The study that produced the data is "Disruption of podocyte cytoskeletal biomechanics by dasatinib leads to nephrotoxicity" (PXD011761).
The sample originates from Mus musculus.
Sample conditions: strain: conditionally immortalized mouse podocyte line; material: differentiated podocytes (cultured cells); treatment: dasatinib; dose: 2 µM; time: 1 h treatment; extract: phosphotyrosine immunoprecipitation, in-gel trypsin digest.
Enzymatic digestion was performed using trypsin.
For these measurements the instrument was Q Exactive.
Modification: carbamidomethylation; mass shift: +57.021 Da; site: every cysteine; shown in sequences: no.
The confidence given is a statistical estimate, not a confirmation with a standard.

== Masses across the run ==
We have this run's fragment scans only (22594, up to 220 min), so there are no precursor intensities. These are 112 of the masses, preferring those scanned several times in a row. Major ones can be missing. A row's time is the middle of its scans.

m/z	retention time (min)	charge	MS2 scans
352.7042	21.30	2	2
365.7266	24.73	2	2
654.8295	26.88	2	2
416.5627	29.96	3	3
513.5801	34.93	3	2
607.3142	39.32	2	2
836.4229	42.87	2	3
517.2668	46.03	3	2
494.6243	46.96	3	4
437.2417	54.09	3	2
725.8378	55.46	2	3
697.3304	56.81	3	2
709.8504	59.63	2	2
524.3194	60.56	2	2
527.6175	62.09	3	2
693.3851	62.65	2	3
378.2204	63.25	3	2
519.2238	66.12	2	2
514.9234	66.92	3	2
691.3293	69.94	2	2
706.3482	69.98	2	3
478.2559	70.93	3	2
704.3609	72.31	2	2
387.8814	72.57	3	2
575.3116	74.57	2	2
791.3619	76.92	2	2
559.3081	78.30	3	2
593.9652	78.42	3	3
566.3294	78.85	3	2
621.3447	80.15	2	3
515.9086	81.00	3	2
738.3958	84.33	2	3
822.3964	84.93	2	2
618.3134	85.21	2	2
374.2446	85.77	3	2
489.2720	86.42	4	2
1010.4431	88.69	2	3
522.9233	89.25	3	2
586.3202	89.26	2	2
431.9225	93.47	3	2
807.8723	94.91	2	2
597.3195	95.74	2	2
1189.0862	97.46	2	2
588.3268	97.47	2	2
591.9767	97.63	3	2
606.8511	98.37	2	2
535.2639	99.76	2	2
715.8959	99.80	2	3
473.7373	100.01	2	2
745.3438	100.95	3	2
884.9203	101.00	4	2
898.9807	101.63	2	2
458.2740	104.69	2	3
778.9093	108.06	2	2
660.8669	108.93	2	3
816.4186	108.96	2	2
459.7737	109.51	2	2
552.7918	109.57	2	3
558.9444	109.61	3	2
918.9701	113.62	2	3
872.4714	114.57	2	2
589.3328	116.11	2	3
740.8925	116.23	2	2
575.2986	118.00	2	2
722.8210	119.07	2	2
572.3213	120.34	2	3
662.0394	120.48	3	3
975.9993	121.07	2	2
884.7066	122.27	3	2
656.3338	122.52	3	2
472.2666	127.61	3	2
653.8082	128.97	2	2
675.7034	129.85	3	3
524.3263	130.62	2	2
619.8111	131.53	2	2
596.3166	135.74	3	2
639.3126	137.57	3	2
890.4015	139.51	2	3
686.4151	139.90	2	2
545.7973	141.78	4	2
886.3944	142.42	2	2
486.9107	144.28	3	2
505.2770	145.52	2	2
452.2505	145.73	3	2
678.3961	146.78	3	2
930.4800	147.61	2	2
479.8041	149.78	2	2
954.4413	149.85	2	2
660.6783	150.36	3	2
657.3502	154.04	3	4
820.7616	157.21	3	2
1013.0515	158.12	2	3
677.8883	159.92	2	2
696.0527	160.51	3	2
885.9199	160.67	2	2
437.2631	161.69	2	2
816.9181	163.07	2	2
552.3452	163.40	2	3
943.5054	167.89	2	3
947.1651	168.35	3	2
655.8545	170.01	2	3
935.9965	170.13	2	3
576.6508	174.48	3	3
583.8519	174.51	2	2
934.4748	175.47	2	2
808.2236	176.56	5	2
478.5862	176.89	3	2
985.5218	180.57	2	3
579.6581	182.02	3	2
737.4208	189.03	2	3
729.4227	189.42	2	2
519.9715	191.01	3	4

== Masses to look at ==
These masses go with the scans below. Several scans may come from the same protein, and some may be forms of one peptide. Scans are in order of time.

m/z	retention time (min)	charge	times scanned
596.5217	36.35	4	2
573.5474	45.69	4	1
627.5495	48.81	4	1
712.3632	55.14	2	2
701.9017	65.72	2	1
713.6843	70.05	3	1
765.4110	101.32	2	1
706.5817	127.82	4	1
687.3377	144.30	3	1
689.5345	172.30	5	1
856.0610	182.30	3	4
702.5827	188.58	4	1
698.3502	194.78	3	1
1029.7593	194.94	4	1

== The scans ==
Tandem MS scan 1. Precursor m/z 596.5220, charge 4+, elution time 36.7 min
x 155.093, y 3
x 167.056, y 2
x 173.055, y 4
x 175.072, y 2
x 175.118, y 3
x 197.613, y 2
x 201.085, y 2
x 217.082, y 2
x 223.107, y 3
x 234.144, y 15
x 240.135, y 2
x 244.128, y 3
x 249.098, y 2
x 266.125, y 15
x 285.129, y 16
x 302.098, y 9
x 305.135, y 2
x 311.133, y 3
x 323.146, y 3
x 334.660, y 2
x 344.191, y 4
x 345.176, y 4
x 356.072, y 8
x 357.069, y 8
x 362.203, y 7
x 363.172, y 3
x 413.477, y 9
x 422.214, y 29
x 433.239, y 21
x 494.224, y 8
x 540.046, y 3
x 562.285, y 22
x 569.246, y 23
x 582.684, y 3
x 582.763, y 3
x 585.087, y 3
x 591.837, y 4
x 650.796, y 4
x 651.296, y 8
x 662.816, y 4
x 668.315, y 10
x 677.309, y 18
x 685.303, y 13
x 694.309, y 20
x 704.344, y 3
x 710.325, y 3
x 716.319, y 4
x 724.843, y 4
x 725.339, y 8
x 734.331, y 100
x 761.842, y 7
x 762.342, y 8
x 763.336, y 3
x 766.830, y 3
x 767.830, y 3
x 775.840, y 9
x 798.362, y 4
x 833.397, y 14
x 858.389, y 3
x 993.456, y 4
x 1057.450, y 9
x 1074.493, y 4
Fragment ions:
  173.055 GD internal
  201.085 EA internal
  234.144 y2
  244.128 KD internal
  249.098 b2-NH3
  266.125 b2
  285.129 b5++
  302.098 GDE internal
  305.135 b3-H2O
  323.146 b3
  334.660 b6++
  344.191 y3-H2O
  345.176 y3-NH3
  362.203 y3
  363.172 b7++
  422.214 b4
  433.239 y4
  494.224 KDSY internal
  562.285 y5
  569.246 b5
  650.796 b12++
  651.296 b6-NH3
  668.315 b6
  677.309 y6
  685.303 b13-H2O++
  694.309 b13++
  716.319 y7-H2O
  725.339 b7
  734.331 y7
  766.830 b14-H2O++
  775.840 b14++
  833.397 y8
  858.389 y16++
  993.456 b10-CH4SO
  1057.450 b10
Likeliest peptide: HQGVM[Oxidation]VGM[Oxidation]GQKDSYVGDEAQSK
Match confidence: secure

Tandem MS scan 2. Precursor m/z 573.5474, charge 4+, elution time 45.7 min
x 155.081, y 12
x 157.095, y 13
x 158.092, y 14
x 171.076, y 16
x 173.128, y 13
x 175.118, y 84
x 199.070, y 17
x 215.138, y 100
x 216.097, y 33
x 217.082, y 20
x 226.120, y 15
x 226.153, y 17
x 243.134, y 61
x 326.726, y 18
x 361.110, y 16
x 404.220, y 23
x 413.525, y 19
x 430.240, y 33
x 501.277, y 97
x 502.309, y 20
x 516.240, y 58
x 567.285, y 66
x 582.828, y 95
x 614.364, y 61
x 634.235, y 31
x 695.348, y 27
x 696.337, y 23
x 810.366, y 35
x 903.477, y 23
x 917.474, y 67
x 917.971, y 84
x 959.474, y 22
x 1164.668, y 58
Fragment ions:
  158.092 y1-NH3
  175.118 y1
  199.070 ES-H2O internal
  215.138 a2
  216.097 SQ internal
  217.082 ES internal
  226.153 PK internal
  243.134 b2
  430.240 y4
  501.277 y5
  614.364 y6
  917.474 y18++
  917.971 y18++ M+1
  1164.668 y11
Likeliest peptide: LESQSETGTGHPKEPVLAGTPR
Match confidence: probable

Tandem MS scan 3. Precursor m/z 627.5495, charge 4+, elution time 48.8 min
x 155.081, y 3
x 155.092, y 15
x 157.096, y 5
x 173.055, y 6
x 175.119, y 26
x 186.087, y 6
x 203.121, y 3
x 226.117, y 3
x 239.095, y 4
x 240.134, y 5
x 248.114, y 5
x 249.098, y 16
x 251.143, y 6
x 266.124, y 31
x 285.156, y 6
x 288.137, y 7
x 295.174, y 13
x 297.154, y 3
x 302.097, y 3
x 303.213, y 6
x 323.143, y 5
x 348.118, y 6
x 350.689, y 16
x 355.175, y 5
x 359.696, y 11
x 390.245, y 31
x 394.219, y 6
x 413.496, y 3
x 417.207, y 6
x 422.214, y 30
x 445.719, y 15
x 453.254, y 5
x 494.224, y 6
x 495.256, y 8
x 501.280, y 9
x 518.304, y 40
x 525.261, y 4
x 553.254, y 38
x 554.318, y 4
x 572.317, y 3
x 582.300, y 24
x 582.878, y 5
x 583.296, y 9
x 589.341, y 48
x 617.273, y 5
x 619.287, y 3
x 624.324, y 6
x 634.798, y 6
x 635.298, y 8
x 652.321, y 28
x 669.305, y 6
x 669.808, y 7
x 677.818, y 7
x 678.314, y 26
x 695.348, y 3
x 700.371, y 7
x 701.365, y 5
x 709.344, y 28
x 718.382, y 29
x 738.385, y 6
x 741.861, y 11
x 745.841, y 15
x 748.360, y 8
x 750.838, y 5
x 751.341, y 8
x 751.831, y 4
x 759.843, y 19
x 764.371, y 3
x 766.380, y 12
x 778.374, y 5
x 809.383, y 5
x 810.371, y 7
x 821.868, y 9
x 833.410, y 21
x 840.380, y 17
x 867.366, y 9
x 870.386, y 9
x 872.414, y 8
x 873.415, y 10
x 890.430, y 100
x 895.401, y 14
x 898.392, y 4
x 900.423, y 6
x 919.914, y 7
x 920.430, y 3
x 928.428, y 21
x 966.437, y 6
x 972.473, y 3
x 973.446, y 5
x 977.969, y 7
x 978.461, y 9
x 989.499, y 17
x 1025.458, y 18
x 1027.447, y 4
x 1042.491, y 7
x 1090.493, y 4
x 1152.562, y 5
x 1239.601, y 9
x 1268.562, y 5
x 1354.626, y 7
Against scan 1, the neutral mass is about 124.11 Da heavier. The peaks in common include scan 1's b2, b3 and b4.
Fragment ions:
  157.096 GV internal
  173.055 GD internal
  175.119 y1
  186.087 QG internal
  240.134 y6+++
  248.114 b2-H2O
  249.098 b2-NH3
  251.143 y4-NH3++
  266.124 b2
  285.156 QGV internal
  288.137 GVM internal
  295.174 y5++
  302.097 GDE internal
  303.213 y2
  323.143 b3
  350.689 y6-H2O++
  355.175 b7++
  359.696 y6++
  390.245 y3
  394.219 a4
  417.207 y7++
  422.214 b4
  445.719 y8++
  494.224 KDSY internal
  495.256 y9++
  501.280 y4-NH3
  518.304 y4
  525.261 a5
  553.254 b5
  572.317 y5-NH3
  589.341 y5
  619.287 y17+++
  624.324 a6
  634.798 b12++
  635.298 b6-NH3
  652.321 b6
  669.305 b13-H2O++
  669.808 b13-H2O++ M+1
  677.818 y12++
  678.314 b13++
  700.371 y6-H2O
  709.344 b7
  718.382 y6
  741.861 y13++
  750.838 b14-H2O++
  751.341 b14-H2O++ M+1
  759.843 b14++
  809.383 b15++
  833.410 y7
  840.380 b8
  872.414 y8-H2O
  890.430 y8
  895.401 b17++
  919.914 y17-NH3++
  928.428 y17++
  972.473 y9-NH3
  977.969 y18++
  989.499 y9
  1025.458 b10
  1152.562 y10
  1239.601 y11
  1354.626 y12
Likeliest peptide: HQGVMVGMGQKDSYVGDEAQSKR
Match confidence: secure

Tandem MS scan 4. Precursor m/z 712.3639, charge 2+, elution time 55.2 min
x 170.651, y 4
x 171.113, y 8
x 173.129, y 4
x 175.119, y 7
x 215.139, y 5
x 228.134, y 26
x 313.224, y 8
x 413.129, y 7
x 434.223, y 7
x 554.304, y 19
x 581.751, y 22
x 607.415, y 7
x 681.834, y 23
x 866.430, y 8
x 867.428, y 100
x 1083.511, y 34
Fragment ions:
  171.113 b2
  175.119 y1
  228.134 b3
  434.223 y9++
  554.304 y6
  867.428 y9
  1083.511 y11
Likeliest peptide: GLGLSEPTDAGGPPR
Match confidence: probable

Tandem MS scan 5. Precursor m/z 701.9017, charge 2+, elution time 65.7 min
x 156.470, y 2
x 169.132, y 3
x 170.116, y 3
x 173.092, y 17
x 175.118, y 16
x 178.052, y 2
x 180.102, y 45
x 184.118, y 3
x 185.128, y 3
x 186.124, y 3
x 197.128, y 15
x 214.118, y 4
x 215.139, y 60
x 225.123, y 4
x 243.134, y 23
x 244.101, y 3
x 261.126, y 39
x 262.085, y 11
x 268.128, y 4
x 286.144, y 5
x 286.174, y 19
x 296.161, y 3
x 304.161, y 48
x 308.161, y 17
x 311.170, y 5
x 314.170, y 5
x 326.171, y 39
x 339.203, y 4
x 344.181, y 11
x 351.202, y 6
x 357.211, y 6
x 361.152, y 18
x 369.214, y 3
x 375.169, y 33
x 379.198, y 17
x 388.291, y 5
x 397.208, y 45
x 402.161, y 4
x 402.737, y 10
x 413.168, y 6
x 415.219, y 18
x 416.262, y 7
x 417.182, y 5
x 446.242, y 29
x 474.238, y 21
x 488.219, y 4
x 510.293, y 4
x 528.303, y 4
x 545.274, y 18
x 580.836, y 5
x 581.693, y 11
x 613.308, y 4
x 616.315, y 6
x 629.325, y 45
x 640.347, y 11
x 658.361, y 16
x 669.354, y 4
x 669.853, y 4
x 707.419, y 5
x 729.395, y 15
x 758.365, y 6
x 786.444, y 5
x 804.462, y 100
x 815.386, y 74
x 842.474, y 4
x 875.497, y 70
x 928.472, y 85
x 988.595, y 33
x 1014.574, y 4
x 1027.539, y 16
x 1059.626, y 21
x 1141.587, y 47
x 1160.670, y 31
Fragment ions:
  215.139 a2
  225.123 b2-H2O
  243.134 b2
  286.174 ITA internal
  326.171 b3-H2O
  344.181 b3
  357.211 TALA internal
  369.214 LAPS internal
  388.291 y3
  397.208 b4-H2O
  402.737 y7++
  415.219 b4
  417.182 PSTM internal
  510.293 b5-H2O
  528.303 b5
  545.274 PSTMK internal
  580.836 y11++
  658.361 PSTMKI internal
  707.419 y6
  786.444 y7-H2O
  804.462 y7
  875.497 y8
  988.595 y9
  1059.626 y10
  1160.670 y11
Likeliest peptide: EITALAPSTMKIK
Match confidence: secure
Likely also present: IM[Oxidation]NVIGEPIDER [z=2] - y1 175.118, b2 261.126, y2 304.161, b3 375.169, b4 474.238, y5 629.325, y6 758.365, y7 815.386, y8 928.472, y9 1027.539, y10 1141.587

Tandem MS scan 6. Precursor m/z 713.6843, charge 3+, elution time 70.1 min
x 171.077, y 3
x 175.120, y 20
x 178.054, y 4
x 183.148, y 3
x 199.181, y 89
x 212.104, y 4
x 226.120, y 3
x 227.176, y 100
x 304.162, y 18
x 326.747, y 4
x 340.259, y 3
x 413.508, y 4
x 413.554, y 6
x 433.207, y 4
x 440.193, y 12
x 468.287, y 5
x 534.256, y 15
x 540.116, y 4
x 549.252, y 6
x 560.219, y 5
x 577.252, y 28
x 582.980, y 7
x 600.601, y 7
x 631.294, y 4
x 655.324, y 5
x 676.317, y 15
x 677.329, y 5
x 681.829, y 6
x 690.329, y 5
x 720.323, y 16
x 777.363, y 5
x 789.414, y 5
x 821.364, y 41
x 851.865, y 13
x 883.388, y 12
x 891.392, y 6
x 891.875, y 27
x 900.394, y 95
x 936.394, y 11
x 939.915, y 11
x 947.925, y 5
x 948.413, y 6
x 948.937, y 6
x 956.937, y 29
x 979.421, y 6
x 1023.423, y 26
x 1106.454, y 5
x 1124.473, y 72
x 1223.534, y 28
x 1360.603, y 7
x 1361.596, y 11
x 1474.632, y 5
Fragment ions:
  175.120 y1
  199.181 a2
  212.104 PN internal
  227.176 b2
  304.162 y2
  340.259 b3
  433.207 y3
  440.193 PNNN internal
  534.256 y4
  577.252 PNNNH internal
  600.601 y16+++
  676.317 PNNNHV internal
  720.323 y6
  821.364 y7
  851.865 y15++
  891.392 y16-H2O++
  891.875 y16-NH3++
  900.394 y16++
  936.394 y8
  947.925 y17-H2O++
  948.413 y17-NH3++
  956.937 y17++
  1023.423 y9
  1106.454 y10-H2O
  1124.473 y10
  1223.534 y11
  1360.603 y12
  1361.596 y12 M+1
  1474.632 y13
Likeliest peptide: ILLPNNNHVTSDTGETEER
Match confidence: secure

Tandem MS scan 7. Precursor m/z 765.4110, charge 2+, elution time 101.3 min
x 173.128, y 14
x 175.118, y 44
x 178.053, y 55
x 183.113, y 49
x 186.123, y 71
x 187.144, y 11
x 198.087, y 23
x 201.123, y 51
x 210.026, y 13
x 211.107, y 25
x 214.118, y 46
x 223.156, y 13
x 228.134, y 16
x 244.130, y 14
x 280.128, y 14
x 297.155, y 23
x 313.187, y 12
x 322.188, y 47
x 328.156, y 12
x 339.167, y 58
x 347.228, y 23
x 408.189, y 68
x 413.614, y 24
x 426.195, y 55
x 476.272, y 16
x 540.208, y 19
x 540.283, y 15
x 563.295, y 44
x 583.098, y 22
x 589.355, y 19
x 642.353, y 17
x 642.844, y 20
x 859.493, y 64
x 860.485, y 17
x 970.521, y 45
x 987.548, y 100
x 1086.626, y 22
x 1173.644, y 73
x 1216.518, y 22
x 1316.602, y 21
Fragment ions:
  201.123 a2
  211.107 b2-H2O
  228.134 VQ internal
  313.187 QAL internal
  339.167 b3-H2O
  347.228 y3
  426.195 b4-H2O
  476.272 y4
  589.355 y5
  642.353 y12-H2O++
  642.844 y12-NH3++
  859.493 y8
  970.521 y9-NH3
  987.548 y9
  1086.626 y10
  1173.644 y11
Likeliest peptide: EVQSVQAQALELSK
Match confidence: secure

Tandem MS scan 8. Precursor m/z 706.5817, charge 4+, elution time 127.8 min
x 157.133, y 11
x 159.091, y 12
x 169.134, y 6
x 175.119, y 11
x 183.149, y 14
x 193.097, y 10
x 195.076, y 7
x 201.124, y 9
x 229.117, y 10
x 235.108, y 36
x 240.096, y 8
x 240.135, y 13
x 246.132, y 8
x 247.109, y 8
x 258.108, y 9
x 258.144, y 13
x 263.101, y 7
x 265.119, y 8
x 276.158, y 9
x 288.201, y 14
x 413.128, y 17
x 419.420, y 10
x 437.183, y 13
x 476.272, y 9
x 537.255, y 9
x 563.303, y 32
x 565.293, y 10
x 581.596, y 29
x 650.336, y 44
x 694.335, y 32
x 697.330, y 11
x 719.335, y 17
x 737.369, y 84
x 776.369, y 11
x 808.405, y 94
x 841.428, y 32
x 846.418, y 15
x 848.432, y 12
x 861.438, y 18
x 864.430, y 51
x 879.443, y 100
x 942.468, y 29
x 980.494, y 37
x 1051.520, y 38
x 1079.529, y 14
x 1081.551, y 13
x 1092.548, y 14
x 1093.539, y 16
Fragment ions:
  201.124 SL internal
  229.117 LD internal
  235.108 DF-CO internal
  240.096 EQ-H2O internal
  240.135 b2-H2O
  258.108 EQ internal
  258.144 b2
  263.101 DF internal
  276.158 y2
  437.183 LCY internal
  476.272 y4
  563.303 y5
  650.336 y6
  694.335 b5
  719.335 y14-H2O++
  737.369 y7
  776.369 b6-NH3
  808.405 y8
  846.418 b7-H2O
  861.438 y9-H2O
  864.430 b7
  879.443 y9
  980.494 y10
  1051.520 y11
  1092.548 b9
Likeliest peptide: EKLCYVALDFEQEM[Oxidation]ATAASSSSLEK
Match confidence: secure

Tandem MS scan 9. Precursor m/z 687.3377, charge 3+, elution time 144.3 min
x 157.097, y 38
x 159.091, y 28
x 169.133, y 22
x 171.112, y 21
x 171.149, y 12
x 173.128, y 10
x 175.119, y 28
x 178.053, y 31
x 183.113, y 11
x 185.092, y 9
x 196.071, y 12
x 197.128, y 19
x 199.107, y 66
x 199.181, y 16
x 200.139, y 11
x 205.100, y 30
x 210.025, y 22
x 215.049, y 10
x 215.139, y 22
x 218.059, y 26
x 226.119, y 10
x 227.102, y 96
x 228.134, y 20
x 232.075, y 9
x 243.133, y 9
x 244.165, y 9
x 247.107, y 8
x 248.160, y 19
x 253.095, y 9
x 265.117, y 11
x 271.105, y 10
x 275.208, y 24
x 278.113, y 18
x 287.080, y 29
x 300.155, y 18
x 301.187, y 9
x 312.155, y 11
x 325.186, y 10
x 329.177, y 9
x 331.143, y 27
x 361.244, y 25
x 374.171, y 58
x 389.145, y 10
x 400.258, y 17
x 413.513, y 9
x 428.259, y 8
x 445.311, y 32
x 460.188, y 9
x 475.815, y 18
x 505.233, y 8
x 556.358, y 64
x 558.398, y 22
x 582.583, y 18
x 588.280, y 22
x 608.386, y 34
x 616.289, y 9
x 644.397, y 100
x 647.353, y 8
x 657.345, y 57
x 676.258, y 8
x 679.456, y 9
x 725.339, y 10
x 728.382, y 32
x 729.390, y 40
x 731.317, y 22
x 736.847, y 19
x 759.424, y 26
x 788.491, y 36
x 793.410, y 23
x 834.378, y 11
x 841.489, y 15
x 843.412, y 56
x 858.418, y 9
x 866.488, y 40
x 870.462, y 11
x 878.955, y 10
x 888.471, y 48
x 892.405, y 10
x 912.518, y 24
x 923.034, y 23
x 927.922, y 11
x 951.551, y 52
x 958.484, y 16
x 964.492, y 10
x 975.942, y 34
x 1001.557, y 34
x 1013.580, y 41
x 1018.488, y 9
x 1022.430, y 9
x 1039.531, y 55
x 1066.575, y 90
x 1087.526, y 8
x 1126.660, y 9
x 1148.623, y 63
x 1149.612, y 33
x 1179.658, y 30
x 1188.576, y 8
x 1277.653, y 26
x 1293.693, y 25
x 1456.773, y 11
Fragment ions:
  275.208 y2
  287.080 b3-H2O
  445.311 y4
  558.398 y5
  647.353 y11++
  788.491 y7
  793.410 y13++
  951.551 y8
  958.484 y16++
  1066.575 y9
  1179.658 y10
  1293.693 y11
  1456.773 y12
Likeliest peptide: GSCGLEYNLDYTELGLKK
Match confidence: secure
Likely also present: PEFLEDPSVLTK [z=2] - b2 227.102, y2 248.160, y3 361.244, b3 374.171, y6 644.397, y7 759.424, y8 888.471, y9 1001.557, y10 1148.623

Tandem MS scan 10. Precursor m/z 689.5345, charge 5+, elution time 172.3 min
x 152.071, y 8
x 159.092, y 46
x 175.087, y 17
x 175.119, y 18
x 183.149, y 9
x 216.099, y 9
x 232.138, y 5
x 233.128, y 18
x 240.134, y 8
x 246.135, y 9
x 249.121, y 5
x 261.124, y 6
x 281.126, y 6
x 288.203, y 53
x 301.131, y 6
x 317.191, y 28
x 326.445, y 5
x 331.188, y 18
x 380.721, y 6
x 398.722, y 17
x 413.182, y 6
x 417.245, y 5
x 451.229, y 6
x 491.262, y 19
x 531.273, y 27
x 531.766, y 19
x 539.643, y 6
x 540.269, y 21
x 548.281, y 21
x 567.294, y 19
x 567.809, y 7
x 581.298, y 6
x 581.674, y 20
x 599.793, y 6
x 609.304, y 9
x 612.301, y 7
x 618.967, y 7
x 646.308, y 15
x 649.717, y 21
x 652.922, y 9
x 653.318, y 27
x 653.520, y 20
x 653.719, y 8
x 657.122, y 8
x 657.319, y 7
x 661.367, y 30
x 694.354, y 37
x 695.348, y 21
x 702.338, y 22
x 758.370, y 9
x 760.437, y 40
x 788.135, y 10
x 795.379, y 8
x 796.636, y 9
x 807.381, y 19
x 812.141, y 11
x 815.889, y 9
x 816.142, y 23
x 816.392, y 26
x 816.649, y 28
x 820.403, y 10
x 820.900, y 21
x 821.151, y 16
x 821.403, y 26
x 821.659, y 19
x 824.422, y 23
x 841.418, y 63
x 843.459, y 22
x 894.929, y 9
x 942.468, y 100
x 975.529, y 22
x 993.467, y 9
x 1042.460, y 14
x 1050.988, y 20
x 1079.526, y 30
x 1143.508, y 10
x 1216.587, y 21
Fragment ions:
  159.092 imm(W)
  175.119 y1
  233.128 a2
  261.124 b2
  288.203 y2
  417.245 y3
  540.269 y8++
  599.793 y9-H2O++
  694.354 y5
  758.370 y11++
  841.418 y6
  942.468 y7
  1079.526 y8
  1216.587 y9
Likeliest peptide: YPIEHGIVTNWDDMEKIWHHTFYNELR
Match confidence: probable

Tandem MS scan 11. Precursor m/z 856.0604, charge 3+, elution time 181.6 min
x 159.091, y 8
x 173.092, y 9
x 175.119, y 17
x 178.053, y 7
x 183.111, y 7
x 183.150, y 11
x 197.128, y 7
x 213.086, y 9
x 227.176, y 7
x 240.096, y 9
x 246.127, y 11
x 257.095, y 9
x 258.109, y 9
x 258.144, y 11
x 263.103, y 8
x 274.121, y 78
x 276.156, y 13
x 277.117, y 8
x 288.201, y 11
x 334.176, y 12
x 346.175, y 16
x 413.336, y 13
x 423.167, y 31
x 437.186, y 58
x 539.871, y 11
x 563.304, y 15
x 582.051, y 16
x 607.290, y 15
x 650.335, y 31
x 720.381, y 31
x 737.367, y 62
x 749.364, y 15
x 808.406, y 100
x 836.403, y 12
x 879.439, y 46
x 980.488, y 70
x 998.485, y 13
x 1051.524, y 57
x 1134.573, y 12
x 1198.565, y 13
Relative to scan 8, the neutral mass is about 257.14 Da lighter. Recurring here: scan 8's y2, y5, y6, y7, y8, y9, y10 and y11. Shifted by that mass: that scan's b5 to 437.186 (b3 here), b7 to 607.290 (b5 here).
Fragment ions:
  173.092 AT internal
  240.096 EQ-H2O internal
  246.127 a2
  258.109 EQ internal
  258.144 y2-H2O
  263.103 DF internal
  274.121 b2
  276.156 y2
  277.117 FE internal
  334.176 YVA internal
  423.167 CYV internal
  437.186 b3
  563.304 y5
  607.290 b5
  650.335 y6
  720.381 b6
  737.367 y7
  808.406 y8
  879.439 y9
  980.488 y10
  1051.524 y11
  1198.565 y12
Likeliest peptide: LCYVALDFEQEM[Oxidation]ATAASSSSLEK
Match confidence: secure

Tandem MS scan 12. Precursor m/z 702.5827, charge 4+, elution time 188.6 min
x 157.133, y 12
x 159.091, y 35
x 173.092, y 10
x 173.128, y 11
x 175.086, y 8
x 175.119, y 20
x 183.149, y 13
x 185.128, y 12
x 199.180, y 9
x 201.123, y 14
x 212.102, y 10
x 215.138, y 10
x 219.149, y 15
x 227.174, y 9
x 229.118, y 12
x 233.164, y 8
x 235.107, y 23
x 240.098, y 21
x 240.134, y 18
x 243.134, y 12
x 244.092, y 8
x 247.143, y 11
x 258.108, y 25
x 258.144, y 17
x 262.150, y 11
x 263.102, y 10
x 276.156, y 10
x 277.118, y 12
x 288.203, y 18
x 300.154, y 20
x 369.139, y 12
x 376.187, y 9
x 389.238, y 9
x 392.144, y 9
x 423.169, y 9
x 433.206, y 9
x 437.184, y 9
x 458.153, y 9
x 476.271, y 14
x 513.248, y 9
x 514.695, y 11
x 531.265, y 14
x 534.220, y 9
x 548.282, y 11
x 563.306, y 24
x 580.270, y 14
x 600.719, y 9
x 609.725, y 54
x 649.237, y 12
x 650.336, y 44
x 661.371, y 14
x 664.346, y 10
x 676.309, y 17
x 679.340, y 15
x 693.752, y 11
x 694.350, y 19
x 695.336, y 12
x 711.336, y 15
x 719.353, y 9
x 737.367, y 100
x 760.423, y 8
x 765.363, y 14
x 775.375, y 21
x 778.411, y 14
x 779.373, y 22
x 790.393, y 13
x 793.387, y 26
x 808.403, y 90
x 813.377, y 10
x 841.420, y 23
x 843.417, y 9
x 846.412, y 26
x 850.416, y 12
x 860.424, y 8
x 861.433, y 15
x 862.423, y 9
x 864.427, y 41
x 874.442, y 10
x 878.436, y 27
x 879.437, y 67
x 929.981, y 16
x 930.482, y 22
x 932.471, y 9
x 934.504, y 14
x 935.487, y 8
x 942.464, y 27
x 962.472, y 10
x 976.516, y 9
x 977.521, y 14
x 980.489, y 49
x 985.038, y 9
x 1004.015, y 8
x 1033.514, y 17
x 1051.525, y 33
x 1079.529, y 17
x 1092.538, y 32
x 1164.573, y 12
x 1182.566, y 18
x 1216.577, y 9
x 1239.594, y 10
Against scan 8, this peptide measures about 16.00 Da lighter. Recurring here: that scan's y4, y5, y6, y7, y8, y9, y10 and y11.
Fragment ions:
  157.133 AL-CO internal
  173.092 AT internal
  173.128 SL-CO internal
  185.128 AL internal
  201.123 SL internal
  215.138 LE-CO internal
  229.118 LD internal
  235.107 DF-CO internal
  240.098 EQ-H2O internal
  240.134 b2-H2O
  243.134 LE internal
  258.108 EQ internal
  258.144 b2
  263.102 DF internal
  276.156 y2
  277.118 FE internal
  300.154 ALD internal
  376.187 LDF internal
  389.238 y3
  392.144 DFE internal
  423.169 CYV internal
  437.184 LCY internal
  476.271 y4
  513.248 b4-H2O
  531.265 b4
  534.220 FEQE internal
  563.306 y5
  650.336 y6
  676.309 b5-H2O
  711.336 y14-H2O++
  719.353 y7-H2O
  737.367 y7
  775.375 b6-H2O
  790.393 y8-H2O
  793.387 b6
  808.403 y8
  813.377 b13++
  846.412 b7-H2O
  861.433 y9-H2O
  864.427 b7
  879.437 y9
  962.472 y10-H2O
  980.489 y10
  1033.514 y11-H2O
  1051.525 y11
  1092.538 b9
  1182.566 y12
Likeliest peptide: EKLCYVALDFEQEMATAASSSSLEK
Match confidence: secure
Likely also present: GMSLNLEPDNVGVVVFGNDK [z=3] - y4 433.206, y5 580.270, y6 679.340, y7 778.411, y9 934.504

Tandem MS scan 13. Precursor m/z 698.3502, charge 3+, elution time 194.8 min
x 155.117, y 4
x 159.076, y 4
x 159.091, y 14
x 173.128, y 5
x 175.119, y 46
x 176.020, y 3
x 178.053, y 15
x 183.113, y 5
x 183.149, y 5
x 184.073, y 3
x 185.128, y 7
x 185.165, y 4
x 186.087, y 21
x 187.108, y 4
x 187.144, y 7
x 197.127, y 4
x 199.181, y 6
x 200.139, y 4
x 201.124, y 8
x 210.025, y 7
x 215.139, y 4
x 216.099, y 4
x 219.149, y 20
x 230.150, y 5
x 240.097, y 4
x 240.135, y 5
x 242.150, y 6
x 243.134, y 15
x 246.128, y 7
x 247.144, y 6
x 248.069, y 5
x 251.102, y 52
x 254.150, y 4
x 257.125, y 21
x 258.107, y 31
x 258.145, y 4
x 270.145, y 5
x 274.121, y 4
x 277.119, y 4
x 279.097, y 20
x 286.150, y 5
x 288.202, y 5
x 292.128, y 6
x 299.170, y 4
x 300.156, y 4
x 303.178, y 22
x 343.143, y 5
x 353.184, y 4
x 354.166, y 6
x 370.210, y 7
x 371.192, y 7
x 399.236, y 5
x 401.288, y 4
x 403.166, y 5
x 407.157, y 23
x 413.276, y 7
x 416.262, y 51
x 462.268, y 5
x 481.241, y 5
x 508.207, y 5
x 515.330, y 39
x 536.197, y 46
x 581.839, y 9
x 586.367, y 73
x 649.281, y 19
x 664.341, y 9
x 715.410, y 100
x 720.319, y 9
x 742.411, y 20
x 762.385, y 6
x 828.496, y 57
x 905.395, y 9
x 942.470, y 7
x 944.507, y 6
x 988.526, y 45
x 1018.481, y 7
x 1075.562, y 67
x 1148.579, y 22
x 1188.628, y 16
Fragment ions:
  173.128 LS-CO internal
  175.119 y1
  183.113 LS-H2O internal
  185.128 IA internal
  186.087 GQ internal
  201.124 LS internal
  215.139 EI-CO internal
  240.097 QE-H2O internal
  242.150 QL internal
  243.134 EI internal
  246.128 CL-CO internal
  248.069 SC internal
  251.102 a2
  257.125 AGQ internal
  258.107 QE internal
  274.121 CL internal
  279.097 b2
  286.150 y2-NH3
  292.128 YQ internal
  299.170 GQL internal
  300.156 EAV internal
  303.178 y2
  353.184 QEI-H2O internal
  370.210 IAGQ internal
  371.192 QEI internal
  399.236 y3-NH3
  403.166 CLE internal
  407.157 b3
  416.262 y3
  508.207 a4
  515.330 y4
  536.197 b4
  586.367 y5
  649.281 b5
  715.410 y6
  720.319 b6
  828.496 y7
  905.395 b8
  988.526 y8
  1018.481 b9
  1075.562 y9
Likeliest peptide: DYQEIAGQLSCLEAVLQR
Match confidence: secure

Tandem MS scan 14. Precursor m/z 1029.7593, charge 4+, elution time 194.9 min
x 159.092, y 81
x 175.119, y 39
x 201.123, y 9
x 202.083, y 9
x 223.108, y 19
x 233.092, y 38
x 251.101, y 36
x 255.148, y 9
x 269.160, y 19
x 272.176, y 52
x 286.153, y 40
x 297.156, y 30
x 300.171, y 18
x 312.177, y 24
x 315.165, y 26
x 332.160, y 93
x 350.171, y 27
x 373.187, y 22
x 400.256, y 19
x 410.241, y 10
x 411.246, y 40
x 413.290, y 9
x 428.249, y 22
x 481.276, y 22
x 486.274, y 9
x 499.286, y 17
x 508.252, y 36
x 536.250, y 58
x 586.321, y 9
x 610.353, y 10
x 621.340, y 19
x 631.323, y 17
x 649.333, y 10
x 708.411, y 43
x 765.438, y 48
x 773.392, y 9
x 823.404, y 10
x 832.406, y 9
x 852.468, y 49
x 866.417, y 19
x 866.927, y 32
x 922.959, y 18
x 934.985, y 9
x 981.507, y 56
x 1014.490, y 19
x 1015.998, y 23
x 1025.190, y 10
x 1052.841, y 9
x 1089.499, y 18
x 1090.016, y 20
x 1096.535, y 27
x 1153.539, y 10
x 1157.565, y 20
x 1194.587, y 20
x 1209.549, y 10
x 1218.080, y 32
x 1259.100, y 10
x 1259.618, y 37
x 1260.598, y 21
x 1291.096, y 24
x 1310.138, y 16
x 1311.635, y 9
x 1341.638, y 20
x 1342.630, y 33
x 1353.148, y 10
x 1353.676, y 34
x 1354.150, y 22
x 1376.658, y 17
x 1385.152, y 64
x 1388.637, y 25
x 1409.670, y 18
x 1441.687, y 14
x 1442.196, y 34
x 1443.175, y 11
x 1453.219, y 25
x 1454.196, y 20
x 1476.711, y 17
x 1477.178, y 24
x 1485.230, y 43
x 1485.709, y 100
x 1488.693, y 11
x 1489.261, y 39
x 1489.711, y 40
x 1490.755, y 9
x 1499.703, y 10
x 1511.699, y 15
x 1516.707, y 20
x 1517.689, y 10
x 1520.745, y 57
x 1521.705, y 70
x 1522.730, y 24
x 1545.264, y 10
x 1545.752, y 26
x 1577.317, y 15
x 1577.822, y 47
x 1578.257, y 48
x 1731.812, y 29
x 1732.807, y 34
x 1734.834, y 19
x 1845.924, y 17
Fragment ions:
  159.092 imm(W)
  175.119 y1
  201.123 SI internal
  202.083 GGS internal
  223.108 a2
  233.092 b2-H2O
  251.101 b2
  272.176 WI-CO internal
  286.153 VW internal
  300.171 WI internal
  312.177 y2
  315.165 IGGS internal
  332.160 b3-H2O
  350.171 b3
  373.187 SVW internal
  411.246 y3
  486.274 SVWI internal
  508.252 a4
  536.250 b4
  621.340 a5
  631.323 b5-H2O
  649.333 b5
  708.411 y6
  765.438 y7
  832.406 b8-H2O
  852.468 y8
  866.417 y15++
  922.959 y16++
  981.507 y9
  1015.998 y17++
  1089.499 y18++
  1096.535 y10
  1153.539 y19++
  1259.618 y11
  1291.096 y21++
  1341.638 y22++
  1353.148 y23-CH4SO++
  1376.658 y23-NH3++
  1385.152 y23++
  1388.637 y12
  1441.687 y24++
  1442.196 y24++ M+1
  1476.711 y25-NH3++
  1485.230 y25++
  1511.699 y26-H2O++
  1516.707 y13
  1520.745 y26++
  1731.812 y15
  1732.807 y15 M+1
Likeliest peptide: YSVWIGGSILASLSTFQQM[Oxidation]WISKQEYDESGPSIVHR
Match confidence: secure

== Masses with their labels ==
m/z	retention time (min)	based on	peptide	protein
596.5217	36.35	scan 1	HQGVM[Oxidation]VGM[Oxidation]GQKDSYVGDEAQSK	Actg1 (or a close relative)
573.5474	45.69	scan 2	LESQSETGTGHPKEPVLAGTPR	Piezo1
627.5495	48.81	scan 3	HQGVMVGMGQKDSYVGDEAQSKR	Actg1 (or a close relative)
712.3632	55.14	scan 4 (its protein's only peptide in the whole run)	GLGLSEPTDAGGPPR	Scarf2 (rests on one peptide)
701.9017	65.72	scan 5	EITALAPSTMKIK	Actg1 (or a close relative)
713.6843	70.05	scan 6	ILLPNNNHVTSDTGETEER	Pml
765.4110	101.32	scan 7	EVQSVQAQALELSK	Pml
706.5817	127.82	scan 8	EKLCYVALDFEQEM[Oxidation]ATAASSSSLEK	Actg1 (or a close relative)
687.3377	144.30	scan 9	GSCGLEYNLDYTELGLKK	Saraf
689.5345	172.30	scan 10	YPIEHGIVTNWDDMEKIWHHTFYNELR	Actg1 (or a close relative)
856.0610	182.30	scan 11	LCYVALDFEQEM[Oxidation]ATAASSSSLEK	Actg1 (or a close relative)
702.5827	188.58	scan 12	EKLCYVALDFEQEMATAASSSSLEK	Actg1 (or a close relative)
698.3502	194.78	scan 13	DYQEIAGQLSCLEAVLQR	Pml
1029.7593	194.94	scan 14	YSVWIGGSILASLSTFQQM[Oxidation]WISKQEYDESGPSIVHR	Actg1 (or a close relative)

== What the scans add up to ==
- Scans 1, 3, 5, 8, 10, 11, 12 and 14: 7 peptides of Actin, cytoplasmic 2 (Actg1, P63260). These scans cover residues 40-62, 69-95, 214-238, 316-328 and 337-372 of its 375 residues. Each could also come from a close relative.
- Scans 6, 7 and 13: 3 peptides of Protein PML (Pml, Q60953). These scans cover residues 312-329, 433-446 and 547-565 of its 885 residues.